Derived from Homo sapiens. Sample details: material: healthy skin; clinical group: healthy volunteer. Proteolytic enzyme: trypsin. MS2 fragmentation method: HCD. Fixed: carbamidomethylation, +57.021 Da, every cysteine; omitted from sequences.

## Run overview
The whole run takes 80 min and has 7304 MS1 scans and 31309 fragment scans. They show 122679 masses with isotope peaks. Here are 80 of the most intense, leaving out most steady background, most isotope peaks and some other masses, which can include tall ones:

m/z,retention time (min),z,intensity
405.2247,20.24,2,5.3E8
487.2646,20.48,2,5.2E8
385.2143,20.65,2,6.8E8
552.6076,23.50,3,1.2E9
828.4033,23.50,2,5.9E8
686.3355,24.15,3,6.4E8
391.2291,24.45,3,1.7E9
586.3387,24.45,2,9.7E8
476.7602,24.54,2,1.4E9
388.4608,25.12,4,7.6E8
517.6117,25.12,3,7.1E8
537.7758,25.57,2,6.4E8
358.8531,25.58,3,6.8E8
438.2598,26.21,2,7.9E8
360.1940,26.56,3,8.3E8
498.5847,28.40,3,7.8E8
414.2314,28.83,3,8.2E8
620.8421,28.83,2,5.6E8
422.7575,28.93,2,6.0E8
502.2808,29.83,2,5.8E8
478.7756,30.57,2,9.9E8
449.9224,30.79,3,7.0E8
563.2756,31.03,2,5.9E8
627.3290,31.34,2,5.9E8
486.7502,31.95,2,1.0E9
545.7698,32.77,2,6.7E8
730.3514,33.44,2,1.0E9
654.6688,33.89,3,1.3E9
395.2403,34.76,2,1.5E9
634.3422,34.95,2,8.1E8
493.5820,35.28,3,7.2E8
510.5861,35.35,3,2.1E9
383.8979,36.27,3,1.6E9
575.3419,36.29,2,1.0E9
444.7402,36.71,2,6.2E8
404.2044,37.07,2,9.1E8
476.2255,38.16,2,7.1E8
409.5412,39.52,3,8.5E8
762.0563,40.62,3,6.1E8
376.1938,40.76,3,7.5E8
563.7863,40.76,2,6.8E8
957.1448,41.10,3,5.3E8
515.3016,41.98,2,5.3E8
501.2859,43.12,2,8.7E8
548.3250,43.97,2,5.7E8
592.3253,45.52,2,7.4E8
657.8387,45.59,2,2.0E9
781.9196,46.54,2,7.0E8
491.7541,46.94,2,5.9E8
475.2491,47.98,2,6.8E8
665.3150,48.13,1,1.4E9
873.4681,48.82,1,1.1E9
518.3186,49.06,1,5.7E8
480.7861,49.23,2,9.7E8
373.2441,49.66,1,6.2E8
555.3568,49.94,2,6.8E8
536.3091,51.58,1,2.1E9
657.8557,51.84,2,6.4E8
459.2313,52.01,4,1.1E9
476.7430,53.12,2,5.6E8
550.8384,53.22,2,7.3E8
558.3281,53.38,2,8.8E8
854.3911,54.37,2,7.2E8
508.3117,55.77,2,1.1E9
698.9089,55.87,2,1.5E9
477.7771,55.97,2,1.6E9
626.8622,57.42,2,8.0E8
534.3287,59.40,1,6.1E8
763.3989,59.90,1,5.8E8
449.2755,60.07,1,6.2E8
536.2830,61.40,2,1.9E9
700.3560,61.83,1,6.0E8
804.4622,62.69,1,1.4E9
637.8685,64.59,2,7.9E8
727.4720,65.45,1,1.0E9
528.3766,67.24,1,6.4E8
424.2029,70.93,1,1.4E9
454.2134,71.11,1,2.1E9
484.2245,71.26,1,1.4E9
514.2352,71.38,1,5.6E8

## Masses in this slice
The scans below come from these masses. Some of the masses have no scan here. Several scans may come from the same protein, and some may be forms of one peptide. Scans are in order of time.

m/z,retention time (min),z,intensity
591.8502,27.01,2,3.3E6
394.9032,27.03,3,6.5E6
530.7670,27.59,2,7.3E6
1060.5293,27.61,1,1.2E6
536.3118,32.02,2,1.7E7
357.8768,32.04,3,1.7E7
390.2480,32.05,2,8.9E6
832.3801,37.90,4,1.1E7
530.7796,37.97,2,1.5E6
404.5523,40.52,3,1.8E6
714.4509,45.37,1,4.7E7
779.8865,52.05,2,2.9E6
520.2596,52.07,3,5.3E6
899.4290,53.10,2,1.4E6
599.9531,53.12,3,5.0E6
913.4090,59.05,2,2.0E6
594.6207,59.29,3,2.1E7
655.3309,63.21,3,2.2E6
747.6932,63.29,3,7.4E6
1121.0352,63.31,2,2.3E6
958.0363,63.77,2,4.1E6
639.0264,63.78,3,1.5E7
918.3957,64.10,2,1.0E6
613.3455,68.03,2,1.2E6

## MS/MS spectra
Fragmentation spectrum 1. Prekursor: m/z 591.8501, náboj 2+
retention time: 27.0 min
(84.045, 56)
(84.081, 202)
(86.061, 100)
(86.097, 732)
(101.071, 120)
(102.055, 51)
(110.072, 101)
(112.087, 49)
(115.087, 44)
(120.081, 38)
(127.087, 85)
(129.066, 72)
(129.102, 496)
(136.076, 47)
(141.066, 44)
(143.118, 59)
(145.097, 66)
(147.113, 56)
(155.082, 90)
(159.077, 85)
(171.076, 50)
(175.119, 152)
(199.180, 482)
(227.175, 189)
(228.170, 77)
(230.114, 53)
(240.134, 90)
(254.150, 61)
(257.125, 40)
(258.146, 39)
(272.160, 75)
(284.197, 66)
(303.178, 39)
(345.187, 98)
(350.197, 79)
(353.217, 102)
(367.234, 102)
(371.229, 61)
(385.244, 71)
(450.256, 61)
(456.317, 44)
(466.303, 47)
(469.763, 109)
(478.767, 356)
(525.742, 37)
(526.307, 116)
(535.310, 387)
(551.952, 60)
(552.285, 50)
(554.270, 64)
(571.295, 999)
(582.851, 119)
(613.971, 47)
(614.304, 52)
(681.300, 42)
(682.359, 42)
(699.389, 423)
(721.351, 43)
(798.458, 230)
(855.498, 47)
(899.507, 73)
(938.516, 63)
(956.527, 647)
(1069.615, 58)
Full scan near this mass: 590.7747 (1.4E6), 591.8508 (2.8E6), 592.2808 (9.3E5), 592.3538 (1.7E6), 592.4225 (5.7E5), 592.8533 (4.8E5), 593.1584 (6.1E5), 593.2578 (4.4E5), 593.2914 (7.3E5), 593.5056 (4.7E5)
Top candidate: ILGTVKPNANR
Est. probability: 0.99
Source protein: Galectin-3 (LGALS3, P17931)
Fragment assignments: y1 (175.12), y5 (571.30), y6 (699.39), y6 2+ (350.20), y7 (798.46), y8 (899.51), y8 2+ (450.26), y9 (956.53), y9 2+ (478.77), y10 (1069.62), y10 2+ (535.31), b2 (227.18), b3 (284.20), b4 (385.24), y5-NH3 (554.27), y6-NH3 (682.36), y9-H2O (938.52), y9-H2O 2+ (469.76), y10-H2O 2+ (526.31), b4-H2O (367.23), b5-H2O (466.30), a2 (199.18), precursor-H2O 2+ (582.85), internal GT-H2O (141.07), internal GT (159.08), internal VK (228.17), internal GTV-H2O (240.13), internal LGT-H2O (254.15), internal GTV (258.15), internal LGT (272.16), internal LGTV (371.23), imm K-NH3 (84.08), imm L/I (86.10), imm R-NH3 (112.09)

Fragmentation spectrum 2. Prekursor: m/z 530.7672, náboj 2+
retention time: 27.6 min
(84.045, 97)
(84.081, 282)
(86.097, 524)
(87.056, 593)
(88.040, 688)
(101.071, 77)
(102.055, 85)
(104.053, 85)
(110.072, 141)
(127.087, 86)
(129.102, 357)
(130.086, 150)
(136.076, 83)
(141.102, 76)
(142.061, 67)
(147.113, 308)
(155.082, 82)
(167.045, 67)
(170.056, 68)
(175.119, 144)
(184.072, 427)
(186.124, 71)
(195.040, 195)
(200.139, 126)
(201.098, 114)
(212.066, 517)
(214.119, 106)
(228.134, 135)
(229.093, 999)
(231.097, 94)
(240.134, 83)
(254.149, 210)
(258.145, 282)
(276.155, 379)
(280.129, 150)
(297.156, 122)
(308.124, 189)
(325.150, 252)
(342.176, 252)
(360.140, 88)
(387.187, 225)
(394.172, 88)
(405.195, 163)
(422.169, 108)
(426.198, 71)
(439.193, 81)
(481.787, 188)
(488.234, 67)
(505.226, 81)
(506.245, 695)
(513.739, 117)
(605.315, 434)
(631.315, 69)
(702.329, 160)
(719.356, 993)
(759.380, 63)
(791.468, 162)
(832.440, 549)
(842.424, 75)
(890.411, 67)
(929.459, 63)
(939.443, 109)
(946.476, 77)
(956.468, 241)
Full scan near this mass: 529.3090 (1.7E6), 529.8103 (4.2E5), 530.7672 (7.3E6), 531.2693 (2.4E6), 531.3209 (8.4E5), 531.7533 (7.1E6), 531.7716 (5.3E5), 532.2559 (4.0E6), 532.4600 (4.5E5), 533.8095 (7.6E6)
Top candidate: NNLNVTEEK
Est. probability: 0.99
Source protein: Superoxide dismutase [Mn], mitochondrial (SOD2, P04179)
Fragment assignments: y1 (147.11), y2 (276.16), y3 (405.20), y4 (506.25), y5 (605.32), y6 (719.36), y7 (832.44), y8 (946.48), b2 (229.09), b3 (342.18), y1-H2O (129.10), y1-NH3 (130.09), y2-H2O (258.15), y3-H2O (387.19), y4-H2O (488.23), y6-NH3 (702.33), y8-NH3 (929.46), b2-NH3 (212.07), b3-NH3 (325.15), b4-NH3 (439.19), a1 (87.06), a2 (201.10), internal NV-CO (186.12), internal NL-CO (200.14), internal NV (214.12), internal NL (228.13), internal TE (231.10), internal TEE (360.14), imm E-H2O (84.05), imm K-NH3 (84.08), imm L/I (86.10), imm E (102.06)

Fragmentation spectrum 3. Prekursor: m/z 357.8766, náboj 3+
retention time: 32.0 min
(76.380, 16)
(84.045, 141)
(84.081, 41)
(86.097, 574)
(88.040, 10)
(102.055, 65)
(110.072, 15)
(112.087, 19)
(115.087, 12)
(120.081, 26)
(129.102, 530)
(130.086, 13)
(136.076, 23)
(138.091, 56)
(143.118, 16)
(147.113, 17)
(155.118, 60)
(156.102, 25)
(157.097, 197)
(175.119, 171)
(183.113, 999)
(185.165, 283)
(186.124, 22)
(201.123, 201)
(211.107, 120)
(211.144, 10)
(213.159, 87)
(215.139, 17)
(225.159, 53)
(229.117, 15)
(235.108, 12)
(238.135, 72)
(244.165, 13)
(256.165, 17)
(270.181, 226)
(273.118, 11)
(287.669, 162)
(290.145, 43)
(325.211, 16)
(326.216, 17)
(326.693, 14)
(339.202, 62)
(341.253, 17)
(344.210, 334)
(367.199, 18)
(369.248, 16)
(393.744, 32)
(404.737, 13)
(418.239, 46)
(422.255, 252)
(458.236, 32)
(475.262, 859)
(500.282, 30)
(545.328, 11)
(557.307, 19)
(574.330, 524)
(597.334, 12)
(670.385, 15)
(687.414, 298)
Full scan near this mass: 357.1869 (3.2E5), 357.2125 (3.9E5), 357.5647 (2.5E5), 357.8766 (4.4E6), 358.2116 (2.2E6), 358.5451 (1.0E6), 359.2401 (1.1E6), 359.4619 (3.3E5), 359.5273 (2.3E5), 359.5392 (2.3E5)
Top candidate: EVGVLVGKDR
Est. probability: 0.99
Source protein: Profilin-1 (PFN1, P07737)
Fragment assignments: y1 (175.12), y2 (290.15), y3 (418.24), y4 (475.26), y4 2+ (238.14), y5 (574.33), y5 2+ (287.67), y6 (687.41), y6 2+ (344.21), y7 2+ (393.74), y8 2+ (422.26), b2 (229.12), y2-NH3 (273.12), y4-NH3 (458.24), y5-NH3 (557.31), y6-NH3 (670.39), b2-H2O (211.11), b4-H2O (367.20), a1 (102.06), a2 (201.12), internal VG-CO (129.10), internal VG (157.10), internal VL-CO (185.17), internal GK (186.12), internal VL (213.16), internal VGV (256.17), internal GVL (270.18), internal VGVL (369.25), imm E-H2O (84.05), imm K-NH3 (84.08), imm L/I (86.10), imm D (88.04), imm R-NH3 (112.09)

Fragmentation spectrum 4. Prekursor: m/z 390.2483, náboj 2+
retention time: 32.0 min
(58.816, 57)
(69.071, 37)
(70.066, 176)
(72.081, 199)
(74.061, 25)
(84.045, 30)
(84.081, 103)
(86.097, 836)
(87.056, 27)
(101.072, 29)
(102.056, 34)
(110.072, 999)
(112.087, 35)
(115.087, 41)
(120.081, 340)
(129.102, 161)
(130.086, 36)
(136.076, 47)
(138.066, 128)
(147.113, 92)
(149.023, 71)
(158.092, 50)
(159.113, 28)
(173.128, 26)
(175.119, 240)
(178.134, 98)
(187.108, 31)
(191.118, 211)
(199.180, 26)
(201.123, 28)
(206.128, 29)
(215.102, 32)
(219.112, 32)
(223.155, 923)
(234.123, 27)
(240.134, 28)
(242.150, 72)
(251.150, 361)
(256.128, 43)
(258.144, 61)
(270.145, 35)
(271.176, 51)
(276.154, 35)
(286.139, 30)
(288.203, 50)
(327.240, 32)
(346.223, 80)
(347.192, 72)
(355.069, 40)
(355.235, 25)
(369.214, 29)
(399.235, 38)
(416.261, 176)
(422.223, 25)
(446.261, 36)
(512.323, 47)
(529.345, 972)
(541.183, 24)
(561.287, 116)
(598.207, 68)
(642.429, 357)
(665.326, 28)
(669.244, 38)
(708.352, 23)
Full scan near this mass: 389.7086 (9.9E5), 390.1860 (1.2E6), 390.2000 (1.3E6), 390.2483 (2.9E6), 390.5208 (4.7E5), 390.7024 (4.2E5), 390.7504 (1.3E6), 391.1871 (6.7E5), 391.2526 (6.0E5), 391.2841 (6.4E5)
Top candidate: HIIGALR
Est. probability: 0.99
Source protein: Transmembrane protein 43 (TMEM43, Q9BTV4)
Fragment assignments: y1 (175.12), y2 (288.20), y4 (416.26), y5 (529.35), y6 (642.43), b2 (251.15), y1-NH3 (158.09), y2-NH3 (271.18), y4-NH3 (399.24), y5-NH3 (512.32), b3-H2O (346.22), a2 (223.16), internal IGA (242.15), internal IIGA (355.24), imm L/I (86.10), imm H (110.07), imm R-NH3 (112.09)

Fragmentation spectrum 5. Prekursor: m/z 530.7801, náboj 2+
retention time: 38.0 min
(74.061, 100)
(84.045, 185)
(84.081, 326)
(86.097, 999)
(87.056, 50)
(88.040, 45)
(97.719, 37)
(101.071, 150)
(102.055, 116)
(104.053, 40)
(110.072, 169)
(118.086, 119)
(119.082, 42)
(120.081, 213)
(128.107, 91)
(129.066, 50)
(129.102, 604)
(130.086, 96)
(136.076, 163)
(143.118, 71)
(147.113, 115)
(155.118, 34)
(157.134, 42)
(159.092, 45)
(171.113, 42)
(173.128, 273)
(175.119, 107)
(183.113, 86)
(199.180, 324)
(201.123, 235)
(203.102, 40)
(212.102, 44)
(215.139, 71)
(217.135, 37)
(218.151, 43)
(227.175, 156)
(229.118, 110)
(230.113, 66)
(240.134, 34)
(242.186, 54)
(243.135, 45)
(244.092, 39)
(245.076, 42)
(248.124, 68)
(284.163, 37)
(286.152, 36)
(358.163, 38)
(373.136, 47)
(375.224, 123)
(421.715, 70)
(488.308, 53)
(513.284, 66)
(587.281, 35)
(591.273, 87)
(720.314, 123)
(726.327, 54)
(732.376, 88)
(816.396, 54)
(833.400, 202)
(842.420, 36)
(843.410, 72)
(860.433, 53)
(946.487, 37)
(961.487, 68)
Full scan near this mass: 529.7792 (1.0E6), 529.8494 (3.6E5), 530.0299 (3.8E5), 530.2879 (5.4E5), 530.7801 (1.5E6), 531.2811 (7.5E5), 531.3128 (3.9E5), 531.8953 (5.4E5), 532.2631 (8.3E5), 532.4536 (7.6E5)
Top candidate: VTQDELKEV
Est. probability: 0.99
Source protein: Nucleolin (NCL, P19338)
Fragment assignments: y1 (118.09), y3 (375.22), y4 (488.31), y6 (732.38), y7 (860.43), y8 (961.49), b2 (201.12), y2-H2O (229.12), y7-H2O (842.42), y7-NH3 (843.41), y7-H2O 2+ (421.72), b2-H2O (183.11), a2 (173.13), internal DEL (358.16), internal QDE (373.14), imm T (74.06), imm E-H2O (84.05), imm K-NH3 (84.08), imm L/I (86.10), imm D (88.04), imm Q (101.07), imm E (102.06)

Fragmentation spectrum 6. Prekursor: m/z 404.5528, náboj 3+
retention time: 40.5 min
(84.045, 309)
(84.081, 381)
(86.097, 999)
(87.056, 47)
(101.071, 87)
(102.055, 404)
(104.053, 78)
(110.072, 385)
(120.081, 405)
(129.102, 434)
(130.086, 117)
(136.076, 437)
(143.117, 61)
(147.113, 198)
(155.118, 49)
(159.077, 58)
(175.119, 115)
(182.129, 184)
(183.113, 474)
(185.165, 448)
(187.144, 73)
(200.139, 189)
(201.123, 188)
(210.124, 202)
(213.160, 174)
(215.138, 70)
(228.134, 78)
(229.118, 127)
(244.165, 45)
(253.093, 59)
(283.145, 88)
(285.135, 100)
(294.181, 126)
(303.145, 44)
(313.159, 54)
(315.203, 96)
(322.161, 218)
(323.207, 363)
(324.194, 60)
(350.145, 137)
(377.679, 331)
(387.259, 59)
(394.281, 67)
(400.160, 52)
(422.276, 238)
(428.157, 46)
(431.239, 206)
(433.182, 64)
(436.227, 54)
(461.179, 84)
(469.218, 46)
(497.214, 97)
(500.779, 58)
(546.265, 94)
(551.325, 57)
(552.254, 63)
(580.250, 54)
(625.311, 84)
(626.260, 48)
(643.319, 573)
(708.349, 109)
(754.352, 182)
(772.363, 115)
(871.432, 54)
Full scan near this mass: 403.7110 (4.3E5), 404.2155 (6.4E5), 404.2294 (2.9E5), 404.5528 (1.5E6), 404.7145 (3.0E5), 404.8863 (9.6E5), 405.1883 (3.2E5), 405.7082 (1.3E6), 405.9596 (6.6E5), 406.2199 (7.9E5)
Top candidate: QVLVEPDHFK
Est. probability: 0.99
Source protein: Galectin-3 (LGALS3, P17931)
Fragment assignments: y1 (147.11), y2 (294.18), y3 (431.24), y4 (546.27), y5 (643.32), y5 2+ (322.16), y6 (772.36), y7 (871.43), b2 (228.13), y1-H2O (129.10), y1-NH3 (130.09), y5-H2O (625.31), y5-H2O 2+ (313.16), y6-H2O (754.35), y6-H2O 2+ (377.68), b2-H2O (210.12), b3-H2O (323.21), b3-NH3 (324.19), b4-H2O (422.28), b5-H2O (551.33), a1 (101.07), a2 (200.14), internal VL-CO (185.17), internal VE-CO (201.12), internal VL (213.16), internal VE (229.12), internal DH (253.09), internal HF (285.14), internal PDH (350.15), internal DHF (400.16), internal PDHF (497.21), imm E-H2O (84.05), imm K-NH3 (84.08), imm L/I (86.10), imm E (102.06), imm H (110.07), imm F (120.08)

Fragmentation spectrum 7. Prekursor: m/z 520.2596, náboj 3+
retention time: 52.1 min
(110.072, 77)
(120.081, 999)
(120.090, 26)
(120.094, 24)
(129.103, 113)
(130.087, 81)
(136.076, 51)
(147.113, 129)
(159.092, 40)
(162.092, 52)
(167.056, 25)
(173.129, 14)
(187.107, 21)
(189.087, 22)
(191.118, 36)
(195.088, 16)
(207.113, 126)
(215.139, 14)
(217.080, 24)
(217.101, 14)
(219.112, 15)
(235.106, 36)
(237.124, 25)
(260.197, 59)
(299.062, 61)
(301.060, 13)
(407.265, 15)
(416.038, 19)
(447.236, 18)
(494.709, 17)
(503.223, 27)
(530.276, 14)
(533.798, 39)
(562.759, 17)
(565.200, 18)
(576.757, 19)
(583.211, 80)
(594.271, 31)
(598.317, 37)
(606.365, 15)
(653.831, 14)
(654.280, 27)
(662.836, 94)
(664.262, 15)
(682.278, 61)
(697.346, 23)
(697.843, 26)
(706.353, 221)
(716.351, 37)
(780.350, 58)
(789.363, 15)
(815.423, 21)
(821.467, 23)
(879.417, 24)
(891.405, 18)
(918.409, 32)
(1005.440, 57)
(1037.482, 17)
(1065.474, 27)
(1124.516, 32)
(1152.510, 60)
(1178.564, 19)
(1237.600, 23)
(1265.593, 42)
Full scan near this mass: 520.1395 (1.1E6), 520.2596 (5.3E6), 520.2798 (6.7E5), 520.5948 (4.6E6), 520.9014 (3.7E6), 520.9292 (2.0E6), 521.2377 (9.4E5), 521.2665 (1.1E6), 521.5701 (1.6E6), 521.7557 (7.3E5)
Top candidate: FSEEQRFNNFLK
Est. probability: 0.99
Source protein: X-ray repair cross-complementing protein 5 (XRCC5, P13010)
Fragment assignments: y1 (147.11), y2 (260.20), y3 (407.27), y8 2+ (533.80), y9 2+ (598.32), y10 2+ (662.84), y11 2+ (706.35), b2 (235.11), b9 (1152.51), b9 2+ (576.76), y1-H2O (129.10), y1-NH3 (130.09), y10-H2O 2+ (653.83), y11-H2O 2+ (697.35), y11-NH3 2+ (697.84), a2 (207.11), a9 (1124.52), internal SE-CO (189.09), internal SE (217.08), imm F (120.08)
Likely co-fragmented peptide: HGTDDGVVWM(+15.99)NWK/3 at m/z 520.90, with b2 (195.09), y3 (447.24), b6 (583.21), y4 (594.27), b7 (682.28), y5 (780.35), y6 (879.42)

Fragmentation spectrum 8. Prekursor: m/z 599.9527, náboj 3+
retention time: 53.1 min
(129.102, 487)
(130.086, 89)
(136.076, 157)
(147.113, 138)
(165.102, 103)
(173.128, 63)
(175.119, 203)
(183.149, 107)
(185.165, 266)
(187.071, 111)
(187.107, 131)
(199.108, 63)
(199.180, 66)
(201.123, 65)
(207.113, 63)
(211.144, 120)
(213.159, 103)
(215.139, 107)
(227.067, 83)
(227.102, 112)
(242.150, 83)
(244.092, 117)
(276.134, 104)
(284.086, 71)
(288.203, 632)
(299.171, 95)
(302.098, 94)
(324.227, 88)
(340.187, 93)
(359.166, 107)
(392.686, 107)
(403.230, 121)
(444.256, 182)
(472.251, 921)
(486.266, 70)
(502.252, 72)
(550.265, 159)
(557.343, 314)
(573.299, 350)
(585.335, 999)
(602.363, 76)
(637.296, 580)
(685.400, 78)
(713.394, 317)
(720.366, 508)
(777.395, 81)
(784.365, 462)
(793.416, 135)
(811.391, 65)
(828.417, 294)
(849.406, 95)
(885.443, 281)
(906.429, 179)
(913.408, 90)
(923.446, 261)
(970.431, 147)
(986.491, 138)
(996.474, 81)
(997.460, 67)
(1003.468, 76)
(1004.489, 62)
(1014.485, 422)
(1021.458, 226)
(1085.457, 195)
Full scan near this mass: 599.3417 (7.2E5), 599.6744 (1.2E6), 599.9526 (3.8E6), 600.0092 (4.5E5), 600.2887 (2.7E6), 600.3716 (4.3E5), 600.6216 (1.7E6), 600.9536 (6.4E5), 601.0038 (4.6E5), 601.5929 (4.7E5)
Top candidate: RDSLLQDGEFSM(+15.99)DLR
Est. probability: 0.99
Source protein: Profilin-1 (PFN1, P07737)
Fragment assignments: y1 (175.12), y2 (288.20), y3 (403.23), y4 (550.27), y5 (637.30), y6 (784.37), y6 2+ (392.69), y7 (913.41), y8 (970.43), y9 (1085.46), b3 (359.17), b4 (472.25), b5 (585.34), b6 (713.39), b7 (828.42), b8 (885.44), b9 (1014.49), y4-CH4SO (486.27), y5-CH4SO (573.30), y6-CH4SO (720.37), y7-CH4SO (849.41), y8-CH4SO (906.43), y9-CH4SO (1021.46), b7-NH3 (811.39), b9-H2O (996.47), b9-NH3 (997.46), a4 (444.26), a5 (557.34), a6 (685.40), a9 (986.49), internal SL-CO (173.13), internal GE (187.07), internal SL (201.12), internal LQ (242.15), internal QD (244.09), internal DGE-H2O (284.09), internal DGE (302.10)

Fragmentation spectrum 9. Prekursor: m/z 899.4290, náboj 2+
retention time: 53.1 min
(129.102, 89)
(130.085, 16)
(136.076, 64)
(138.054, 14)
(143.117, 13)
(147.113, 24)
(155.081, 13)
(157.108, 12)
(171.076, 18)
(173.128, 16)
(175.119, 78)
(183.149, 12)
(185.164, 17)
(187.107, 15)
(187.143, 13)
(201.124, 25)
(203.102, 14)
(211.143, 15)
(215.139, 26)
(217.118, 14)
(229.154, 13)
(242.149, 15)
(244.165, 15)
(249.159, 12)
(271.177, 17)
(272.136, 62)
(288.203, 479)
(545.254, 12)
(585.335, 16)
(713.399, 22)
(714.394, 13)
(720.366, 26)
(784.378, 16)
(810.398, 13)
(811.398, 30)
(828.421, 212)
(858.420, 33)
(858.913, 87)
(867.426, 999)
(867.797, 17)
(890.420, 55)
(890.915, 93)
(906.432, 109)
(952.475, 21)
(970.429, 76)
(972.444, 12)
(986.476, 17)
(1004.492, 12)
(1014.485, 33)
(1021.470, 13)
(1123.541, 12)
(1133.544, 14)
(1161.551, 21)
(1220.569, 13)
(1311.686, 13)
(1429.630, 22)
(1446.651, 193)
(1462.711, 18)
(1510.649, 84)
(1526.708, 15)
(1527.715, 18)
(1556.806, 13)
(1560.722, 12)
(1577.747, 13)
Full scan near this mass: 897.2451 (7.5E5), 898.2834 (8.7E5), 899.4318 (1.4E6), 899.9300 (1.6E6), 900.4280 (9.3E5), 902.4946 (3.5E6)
Same neutral mass as scan 8, at another charge and at about the same time. Shared peaks include that scan's b5, b6, b7, b9, y1, y2 and y8.
Top candidate: RDSLLQDGEFSM(+15.99)DLR
Est. probability: 0.99
Source protein: Profilin-1 (PFN1, P07737)
Fragment assignments: y1 (175.12), y2 (288.20), y8 (970.43), y13 (1526.71), b2 (272.14), b5 (585.34), b6 (713.40), b7 (828.42), b9 (1014.49), b10 (1161.55), b13 (1510.65), y1-H2O (157.11), y2-NH3 (271.18), y6-CH4SO (720.37), y8-CH4SO (906.43), y13-CH4SO (1462.71), y14-CH4SO (1577.75), b7-NH3 (811.40), b8-H2O (867.43), b13-CH4SO (1446.65), precursor-H2O 2+ (890.42), precursor-NH3 2+ (890.92), internal SL-CO (173.13), internal SL (201.12), internal LQ (242.15), y13 isotope (1527.72)

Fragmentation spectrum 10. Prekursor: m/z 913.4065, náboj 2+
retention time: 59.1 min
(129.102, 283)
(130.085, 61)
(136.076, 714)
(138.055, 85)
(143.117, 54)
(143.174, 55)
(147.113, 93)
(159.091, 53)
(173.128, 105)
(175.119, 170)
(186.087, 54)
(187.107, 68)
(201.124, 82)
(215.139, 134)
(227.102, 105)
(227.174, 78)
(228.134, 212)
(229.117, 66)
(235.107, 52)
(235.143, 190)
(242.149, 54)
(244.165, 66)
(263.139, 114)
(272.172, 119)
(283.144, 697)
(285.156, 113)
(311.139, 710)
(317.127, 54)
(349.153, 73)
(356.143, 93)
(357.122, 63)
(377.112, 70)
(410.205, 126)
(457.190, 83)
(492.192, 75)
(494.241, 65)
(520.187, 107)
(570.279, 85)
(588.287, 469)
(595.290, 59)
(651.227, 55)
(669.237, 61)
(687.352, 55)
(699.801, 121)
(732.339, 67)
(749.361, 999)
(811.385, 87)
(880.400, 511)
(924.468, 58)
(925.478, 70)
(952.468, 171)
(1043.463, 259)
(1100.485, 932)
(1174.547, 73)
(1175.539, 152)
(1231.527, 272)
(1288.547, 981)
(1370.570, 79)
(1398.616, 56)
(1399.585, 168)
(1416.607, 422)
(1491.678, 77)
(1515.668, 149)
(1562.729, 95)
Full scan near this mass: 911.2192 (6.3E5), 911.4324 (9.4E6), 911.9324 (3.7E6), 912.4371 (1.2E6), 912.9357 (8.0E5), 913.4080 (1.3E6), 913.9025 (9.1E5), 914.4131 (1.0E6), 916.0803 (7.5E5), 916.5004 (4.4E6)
Top candidate: YFVQGMGYMPSASMTR
Est. probability: 0.99
Source protein: Protein NDRG1 (NDRG1, Q92597)
Fragment assignments: y1 (175.12), y4 (494.24), y7 (749.36), y8 (880.40), y9 (1043.46), y10 (1100.49), y11 (1231.53), y12 (1288.55), y13 (1416.61), y14 (1515.67), b2 (311.14), b3 (410.21), b5 (595.29), y7-NH3 (732.34), y13-NH3 (1399.59), y13-H2O 2+ (699.80), a2 (283.14), internal QG (186.09), internal VQ (228.13), internal VQG (285.16), internal QGM (317.13), imm Y (136.08)

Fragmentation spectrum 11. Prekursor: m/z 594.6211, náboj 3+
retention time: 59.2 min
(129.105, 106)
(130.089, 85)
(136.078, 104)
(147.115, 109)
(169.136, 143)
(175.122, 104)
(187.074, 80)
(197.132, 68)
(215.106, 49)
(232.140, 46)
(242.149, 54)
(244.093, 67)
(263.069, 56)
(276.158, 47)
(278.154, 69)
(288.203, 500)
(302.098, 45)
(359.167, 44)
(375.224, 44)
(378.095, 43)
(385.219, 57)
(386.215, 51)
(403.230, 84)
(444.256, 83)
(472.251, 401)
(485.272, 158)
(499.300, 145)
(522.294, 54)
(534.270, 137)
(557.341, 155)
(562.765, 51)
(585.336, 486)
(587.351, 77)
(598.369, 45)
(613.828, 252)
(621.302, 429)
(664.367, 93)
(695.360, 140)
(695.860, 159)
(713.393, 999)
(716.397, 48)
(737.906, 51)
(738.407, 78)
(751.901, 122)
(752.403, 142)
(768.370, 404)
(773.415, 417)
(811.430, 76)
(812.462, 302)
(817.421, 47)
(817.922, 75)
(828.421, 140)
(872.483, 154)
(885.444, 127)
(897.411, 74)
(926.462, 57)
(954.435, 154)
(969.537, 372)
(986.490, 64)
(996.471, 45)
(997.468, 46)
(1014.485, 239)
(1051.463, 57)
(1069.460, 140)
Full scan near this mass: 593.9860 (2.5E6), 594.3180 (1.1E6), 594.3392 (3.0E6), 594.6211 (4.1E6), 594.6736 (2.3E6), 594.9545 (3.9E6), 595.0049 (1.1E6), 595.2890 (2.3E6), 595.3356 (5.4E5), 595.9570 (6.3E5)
Against scan 8, this peptide measures about 15.99 Da lighter. Shared peaks include scan 8's b4, b5, b6, b7, b8, b9, y2 and y3. Shifted by that mass: scan 8's y4 to 534.27, y5 to 621.30, y6 to 768.37, y7 to 897.41, y8 to 954.44.
Top candidate: RDSLLQDGEFSMDLR
Est. probability: 0.99
Source protein: Profilin-1 (PFN1, P07737)
Fragment assignments: y2 (288.20), y3 (403.23), y4 (534.27), y5 (621.30), y6 (768.37), y7 (897.41), y8 (954.44), y9 (1069.46), b3 (359.17), b4 (472.25), b5 (585.34), b6 (713.39), b7 (828.42), b8 (885.44), b9 (1014.49), y3-H2O (385.22), b9-H2O (996.47), a4 (444.26), a5 (557.34), a9 (986.49), internal LQ (242.15), internal QD (244.09), internal DGE (302.10), b9-H2O isotope (997.47)

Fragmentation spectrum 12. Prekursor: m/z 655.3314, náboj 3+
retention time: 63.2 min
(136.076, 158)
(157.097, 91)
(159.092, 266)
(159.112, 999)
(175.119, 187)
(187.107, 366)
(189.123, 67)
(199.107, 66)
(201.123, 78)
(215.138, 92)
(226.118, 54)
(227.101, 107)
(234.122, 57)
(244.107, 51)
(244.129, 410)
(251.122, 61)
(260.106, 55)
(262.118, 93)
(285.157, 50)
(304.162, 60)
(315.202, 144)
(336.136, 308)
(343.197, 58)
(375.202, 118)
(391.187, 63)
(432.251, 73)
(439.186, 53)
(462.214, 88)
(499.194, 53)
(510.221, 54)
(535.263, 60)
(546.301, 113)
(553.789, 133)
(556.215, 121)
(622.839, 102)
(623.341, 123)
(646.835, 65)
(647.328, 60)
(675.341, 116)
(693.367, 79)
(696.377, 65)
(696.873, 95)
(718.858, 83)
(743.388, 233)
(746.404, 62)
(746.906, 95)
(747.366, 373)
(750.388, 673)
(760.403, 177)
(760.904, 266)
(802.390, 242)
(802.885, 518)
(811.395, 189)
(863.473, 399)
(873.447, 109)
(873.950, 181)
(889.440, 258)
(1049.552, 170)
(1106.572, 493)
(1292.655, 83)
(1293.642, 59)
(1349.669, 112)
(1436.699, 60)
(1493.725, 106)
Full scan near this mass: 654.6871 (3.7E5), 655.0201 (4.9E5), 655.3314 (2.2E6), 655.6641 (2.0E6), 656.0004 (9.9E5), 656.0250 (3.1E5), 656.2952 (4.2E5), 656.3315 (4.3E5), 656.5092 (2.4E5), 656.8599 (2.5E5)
Top candidate: SVGVQGSGWGWLGFNKER
Est. probability: 0.99
Source protein: Superoxide dismutase [Mn], mitochondrial (SOD2, P04179)
Fragment assignments: y1 (175.12), y2 (304.16), y3 (432.25), y4 (546.30), y5 (693.37), y6 (750.39), y7 (863.47), y8 (1049.55), y9 (1106.57), y9 2+ (553.79), y10 (1292.66), y10 2+ (646.84), y11 (1349.67), y11 2+ (675.34), y12 (1436.70), y12 2+ (718.86), y13 (1493.73), y13 2+ (747.37), y14 2+ (811.40), y16 2+ (889.44), b2 (187.11), b3 (244.13), b4 (343.20), y14-H2O 2+ (802.39), y14-NH3 2+ (802.89), b3-H2O (226.12), a2 (159.11), a4 (315.20), internal VG (157.10), internal FN-CO (234.12), internal GW (244.11), internal FN (262.12), internal GVQ (285.16), imm W (159.09)

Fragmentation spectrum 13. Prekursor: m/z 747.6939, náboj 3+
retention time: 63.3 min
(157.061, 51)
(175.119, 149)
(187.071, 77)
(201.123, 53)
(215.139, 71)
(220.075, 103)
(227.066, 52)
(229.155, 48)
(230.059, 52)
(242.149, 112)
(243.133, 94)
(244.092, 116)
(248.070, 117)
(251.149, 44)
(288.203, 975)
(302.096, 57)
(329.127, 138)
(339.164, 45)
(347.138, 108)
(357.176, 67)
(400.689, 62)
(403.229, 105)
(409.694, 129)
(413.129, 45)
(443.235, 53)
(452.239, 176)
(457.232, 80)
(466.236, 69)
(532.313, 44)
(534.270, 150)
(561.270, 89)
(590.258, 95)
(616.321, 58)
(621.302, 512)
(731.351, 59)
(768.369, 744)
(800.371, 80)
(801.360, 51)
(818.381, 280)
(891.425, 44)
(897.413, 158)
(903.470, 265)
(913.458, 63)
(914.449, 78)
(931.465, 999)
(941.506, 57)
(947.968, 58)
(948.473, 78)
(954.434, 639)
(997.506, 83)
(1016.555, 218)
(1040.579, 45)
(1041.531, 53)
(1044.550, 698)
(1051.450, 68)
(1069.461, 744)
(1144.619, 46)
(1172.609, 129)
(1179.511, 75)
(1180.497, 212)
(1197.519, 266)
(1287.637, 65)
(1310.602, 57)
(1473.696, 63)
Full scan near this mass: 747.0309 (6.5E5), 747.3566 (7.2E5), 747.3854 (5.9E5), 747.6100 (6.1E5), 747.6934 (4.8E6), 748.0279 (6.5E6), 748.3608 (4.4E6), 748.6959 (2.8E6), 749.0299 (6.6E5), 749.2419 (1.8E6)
Compared with scan 11, this peptide measures about 459.22 Da heavier. Shared peaks include that scan's y2, y3, y4, y5, y6, y7, y8 and y9. Shifted by that mass: scan 11's b3 to 818.38 (b7 here), b4 to 931.47 (b8 here), b5 to 1044.55 (b9 here), b6 to 1172.61 (b10 here), b7 to 1287.64 (b11 here).
Top candidate: CSVIRDSLLQDGEFSMDLR
Est. probability: 0.99
Source protein: Profilin-1 (PFN1, P07737)
Fragment assignments: y1 (175.12), y2 (288.20), y3 (403.23), y4 (534.27), y5 (621.30), y6 (768.37), y7 (897.41), y8 (954.43), y9 (1069.46), y10 (1197.52), y11 (1310.60), y15 2+ (891.43), y16 2+ (947.97), y17 2+ (997.51), b2 (248.07), b3 (347.14), b5 (616.32), b6 (731.35), b7 (818.38), b7 2+ (409.69), b8 (931.47), b8 2+ (466.24), b9 (1044.55), b10 (1172.61), b11 (1287.64), b13 (1473.70), y9-H2O (1051.45), y10-H2O (1179.51), y10-NH3 (1180.50), y10-H2O 2+ (590.26), b2-H2O (230.06), b3-H2O (329.13), b6-H2O 2+ (357.18), b7-H2O (800.37), b7-NH3 (801.36), b7-H2O 2+ (400.69), b8-H2O (913.46), b8-H2O 2+ (457.23), a2 (220.08), a8 (903.47), a9 (1016.56), a10 (1144.62), internal GE (187.07), internal SL (201.12), internal LQ (242.15), internal QD (244.09), internal DGE (302.10), y16 2+ isotope (948.47)

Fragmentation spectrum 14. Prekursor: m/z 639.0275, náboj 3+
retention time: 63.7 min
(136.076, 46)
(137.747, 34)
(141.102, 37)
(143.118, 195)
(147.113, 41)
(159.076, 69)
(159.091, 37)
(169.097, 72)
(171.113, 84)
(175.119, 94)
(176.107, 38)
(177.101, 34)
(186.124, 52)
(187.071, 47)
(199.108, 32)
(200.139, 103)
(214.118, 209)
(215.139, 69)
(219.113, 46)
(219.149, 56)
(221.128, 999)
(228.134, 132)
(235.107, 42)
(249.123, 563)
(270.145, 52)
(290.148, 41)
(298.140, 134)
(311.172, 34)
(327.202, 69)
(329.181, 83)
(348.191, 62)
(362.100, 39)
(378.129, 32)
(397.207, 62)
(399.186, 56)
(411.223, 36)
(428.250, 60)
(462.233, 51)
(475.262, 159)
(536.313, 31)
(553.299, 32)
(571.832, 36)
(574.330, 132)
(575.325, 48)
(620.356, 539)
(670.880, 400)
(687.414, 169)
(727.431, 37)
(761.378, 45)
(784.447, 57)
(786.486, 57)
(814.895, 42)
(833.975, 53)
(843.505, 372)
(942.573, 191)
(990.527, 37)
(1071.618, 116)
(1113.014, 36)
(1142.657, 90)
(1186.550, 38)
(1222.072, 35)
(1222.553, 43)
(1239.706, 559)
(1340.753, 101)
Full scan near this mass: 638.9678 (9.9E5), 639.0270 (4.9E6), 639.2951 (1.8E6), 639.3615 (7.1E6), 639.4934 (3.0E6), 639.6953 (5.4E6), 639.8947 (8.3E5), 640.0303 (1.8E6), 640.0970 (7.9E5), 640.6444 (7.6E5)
Compared with scan 3, the neutral mass is about 843.45 Da heavier. Recurring here: scan 3's y1, y2, y4, y5 and y6.
Top candidate: TFVNITPAEVGVLVGKDR
Est. probability: 0.99
Source protein: Profilin-1 (PFN1, P07737)
Fragment assignments: y1 (175.12), y2 (290.15), y4 (475.26), y5 (574.33), y6 (687.41), y7 (786.49), y8 (843.51), y9 (942.57), y10 (1071.62), y10 2+ (536.31), y11 (1142.66), y11 2+ (571.83), y12 (1239.71), y12 2+ (620.36), y13 (1340.75), y13 2+ (670.88), y15 2+ (784.45), y16 2+ (833.98), b2 (249.12), b3 (348.19), b4 (462.23), a2 (221.13), internal PA-CO (141.10), internal PA (169.10), internal TP-CO (171.11), internal GK (186.12), internal TP (199.11), internal NI-CO (200.14), internal VN (214.12), internal IT (215.14), internal NI (228.13), internal TPA (270.15), internal PAE (298.14), internal NIT-H2O (311.17), internal VNI (327.20), internal NIT (329.18), internal PAEV (397.21), internal TPAE (399.19), internal VNIT (428.25), internal PAEVGV (553.30)

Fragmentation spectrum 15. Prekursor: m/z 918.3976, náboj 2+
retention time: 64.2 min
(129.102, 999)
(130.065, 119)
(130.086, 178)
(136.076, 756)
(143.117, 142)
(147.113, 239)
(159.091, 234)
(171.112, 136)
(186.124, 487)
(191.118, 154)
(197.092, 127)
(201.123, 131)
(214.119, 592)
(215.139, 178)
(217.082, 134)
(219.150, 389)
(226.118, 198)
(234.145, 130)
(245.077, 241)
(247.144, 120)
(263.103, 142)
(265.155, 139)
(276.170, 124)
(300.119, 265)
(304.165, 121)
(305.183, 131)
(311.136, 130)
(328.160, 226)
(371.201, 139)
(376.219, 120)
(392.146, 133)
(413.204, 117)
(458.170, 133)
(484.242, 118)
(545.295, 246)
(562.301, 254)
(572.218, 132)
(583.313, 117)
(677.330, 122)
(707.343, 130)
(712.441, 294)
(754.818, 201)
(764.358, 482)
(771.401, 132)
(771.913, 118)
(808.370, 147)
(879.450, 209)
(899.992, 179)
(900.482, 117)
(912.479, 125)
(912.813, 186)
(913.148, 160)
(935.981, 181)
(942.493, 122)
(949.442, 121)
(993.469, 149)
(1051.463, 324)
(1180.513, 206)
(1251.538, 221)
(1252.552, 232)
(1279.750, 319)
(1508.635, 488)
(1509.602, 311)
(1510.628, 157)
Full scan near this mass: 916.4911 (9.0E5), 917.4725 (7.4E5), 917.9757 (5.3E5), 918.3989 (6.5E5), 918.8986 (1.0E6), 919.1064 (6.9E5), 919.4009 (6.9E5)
Top candidate: NVNPCAEGWMDWAASK
Est. probability: 0.99
Source protein: Protein NDRG1 (NDRG1, Q92597)
Fragment assignments: y1 (147.11), y2 (234.15), y3 (305.18), y4 (376.22), y5 (562.30), y6 (677.33), y7 (808.37), y9 (1051.46), y10 (1180.51), y11 (1251.54), y13 (1508.64), y13 2+ (754.82), b2 (214.12), b3 (328.16), y1-H2O (129.10), y1-NH3 (130.09), b2-NH3 (197.09), b3-NH3 (311.14), a2 (186.12), internal PCAE (458.17), imm W (159.09), y11 isotope (1252.55)

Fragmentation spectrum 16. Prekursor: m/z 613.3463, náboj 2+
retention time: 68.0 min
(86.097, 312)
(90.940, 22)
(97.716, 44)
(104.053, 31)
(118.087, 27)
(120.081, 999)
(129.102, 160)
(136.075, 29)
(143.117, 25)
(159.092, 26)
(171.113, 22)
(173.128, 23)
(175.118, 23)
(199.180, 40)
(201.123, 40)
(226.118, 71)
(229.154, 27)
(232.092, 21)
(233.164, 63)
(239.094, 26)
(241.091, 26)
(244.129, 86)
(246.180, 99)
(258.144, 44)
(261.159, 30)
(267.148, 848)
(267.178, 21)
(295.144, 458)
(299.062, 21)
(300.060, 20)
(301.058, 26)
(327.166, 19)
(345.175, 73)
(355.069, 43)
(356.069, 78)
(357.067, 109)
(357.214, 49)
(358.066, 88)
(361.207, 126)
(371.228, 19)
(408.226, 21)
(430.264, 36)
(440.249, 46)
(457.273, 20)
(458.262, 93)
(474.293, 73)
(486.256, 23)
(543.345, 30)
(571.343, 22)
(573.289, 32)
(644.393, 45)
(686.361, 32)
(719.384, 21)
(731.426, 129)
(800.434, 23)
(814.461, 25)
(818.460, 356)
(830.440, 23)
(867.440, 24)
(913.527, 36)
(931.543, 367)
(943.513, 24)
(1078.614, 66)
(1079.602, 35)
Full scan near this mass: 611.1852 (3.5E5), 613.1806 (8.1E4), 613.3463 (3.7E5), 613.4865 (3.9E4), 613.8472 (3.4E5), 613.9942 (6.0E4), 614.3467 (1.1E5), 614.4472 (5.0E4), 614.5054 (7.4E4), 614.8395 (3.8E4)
Top candidate: FFLSSGLIDKV
Est. probability: 0.99
Source protein: Transmembrane protein 43 (TMEM43, Q9BTV4)
Fragment assignments: y1 (118.09), y2 (246.18), y3 (361.21), y4 (474.29), y6 (644.39), y7 (731.43), y8 (818.46), y9 (931.54), y10 (1078.61), b2 (295.14), b3 (408.23), y2-NH3 (229.15), y7-H2O 2+ (357.21), y9-H2O (913.53), a2 (267.15), internal GL-CO (143.12), internal GL (171.11), internal LS-CO (173.13), internal LS (201.12), internal SSG (232.09), internal FL-CO (233.16), internal DK (244.13), internal SGL (258.14), internal FL (261.16), internal LSSG (345.18), internal SGLI (371.23), imm L/I (86.10), imm F (120.08)

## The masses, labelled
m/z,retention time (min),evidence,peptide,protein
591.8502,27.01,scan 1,ILGTVKPNANR,LGALS3
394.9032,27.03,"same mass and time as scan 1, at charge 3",ILGTVKPNANR,LGALS3
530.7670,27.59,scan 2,NNLNVTEEK,SOD2
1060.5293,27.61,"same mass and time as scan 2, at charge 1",NNLNVTEEK,SOD2
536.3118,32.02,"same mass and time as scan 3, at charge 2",EVGVLVGKDR,PFN1
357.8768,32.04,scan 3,EVGVLVGKDR,PFN1
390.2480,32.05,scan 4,HIIGALR,TMEM43
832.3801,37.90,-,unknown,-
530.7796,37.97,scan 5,VTQDELKEV,NCL
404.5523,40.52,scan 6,QVLVEPDHFK,LGALS3
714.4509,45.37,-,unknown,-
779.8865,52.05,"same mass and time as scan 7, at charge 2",FSEEQRFNNFLK,XRCC5
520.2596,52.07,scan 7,FSEEQRFNNFLK,XRCC5
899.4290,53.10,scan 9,RDSLLQDGEFSM(+15.99)DLR,PFN1
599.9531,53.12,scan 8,RDSLLQDGEFSM(+15.99)DLR,PFN1
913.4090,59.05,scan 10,YFVQGMGYMPSASMTR,NDRG1
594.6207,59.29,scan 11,RDSLLQDGEFSMDLR,PFN1
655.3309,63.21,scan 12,SVGVQGSGWGWLGFNKER,SOD2
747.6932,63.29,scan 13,CSVIRDSLLQDGEFSMDLR,PFN1
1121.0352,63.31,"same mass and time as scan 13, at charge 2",CSVIRDSLLQDGEFSMDLR,PFN1
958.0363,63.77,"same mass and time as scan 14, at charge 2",TFVNITPAEVGVLVGKDR,PFN1
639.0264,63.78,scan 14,TFVNITPAEVGVLVGKDR,PFN1
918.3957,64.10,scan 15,NVNPCAEGWMDWAASK,NDRG1
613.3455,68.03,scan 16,FFLSSGLIDKV,TMEM43

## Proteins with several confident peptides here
- Scans 1 and 6: 2 peptides of Galectin-3 (LGALS3, P17931). These scans cover residues 134-144 and 201-210 of its 250 residues.
- Scans 2 and 12: 2 peptides of Superoxide dismutase [Mn], mitochondrial (SOD2, P04179). These scans cover residues 60-68 and 139-156 of its 222 residues.
- Scans 3, 8, 9, 11, 13 and 14: 4 peptides of Profilin-1 (PFN1, P07737). These scans cover residues 39-56 and 71-89 of its 140 residues.
- Scans 4 and 16: 2 peptides of Transmembrane protein 43 (TMEM43, Q9BTV4). These scans cover residues 90-96 and 190-200 of its 400 residues.
- Scans 10 and 15: 2 peptides of Protein NDRG1 (NDRG1, Q92597). These scans cover residues 164-179 and 307-322 of its 394 residues.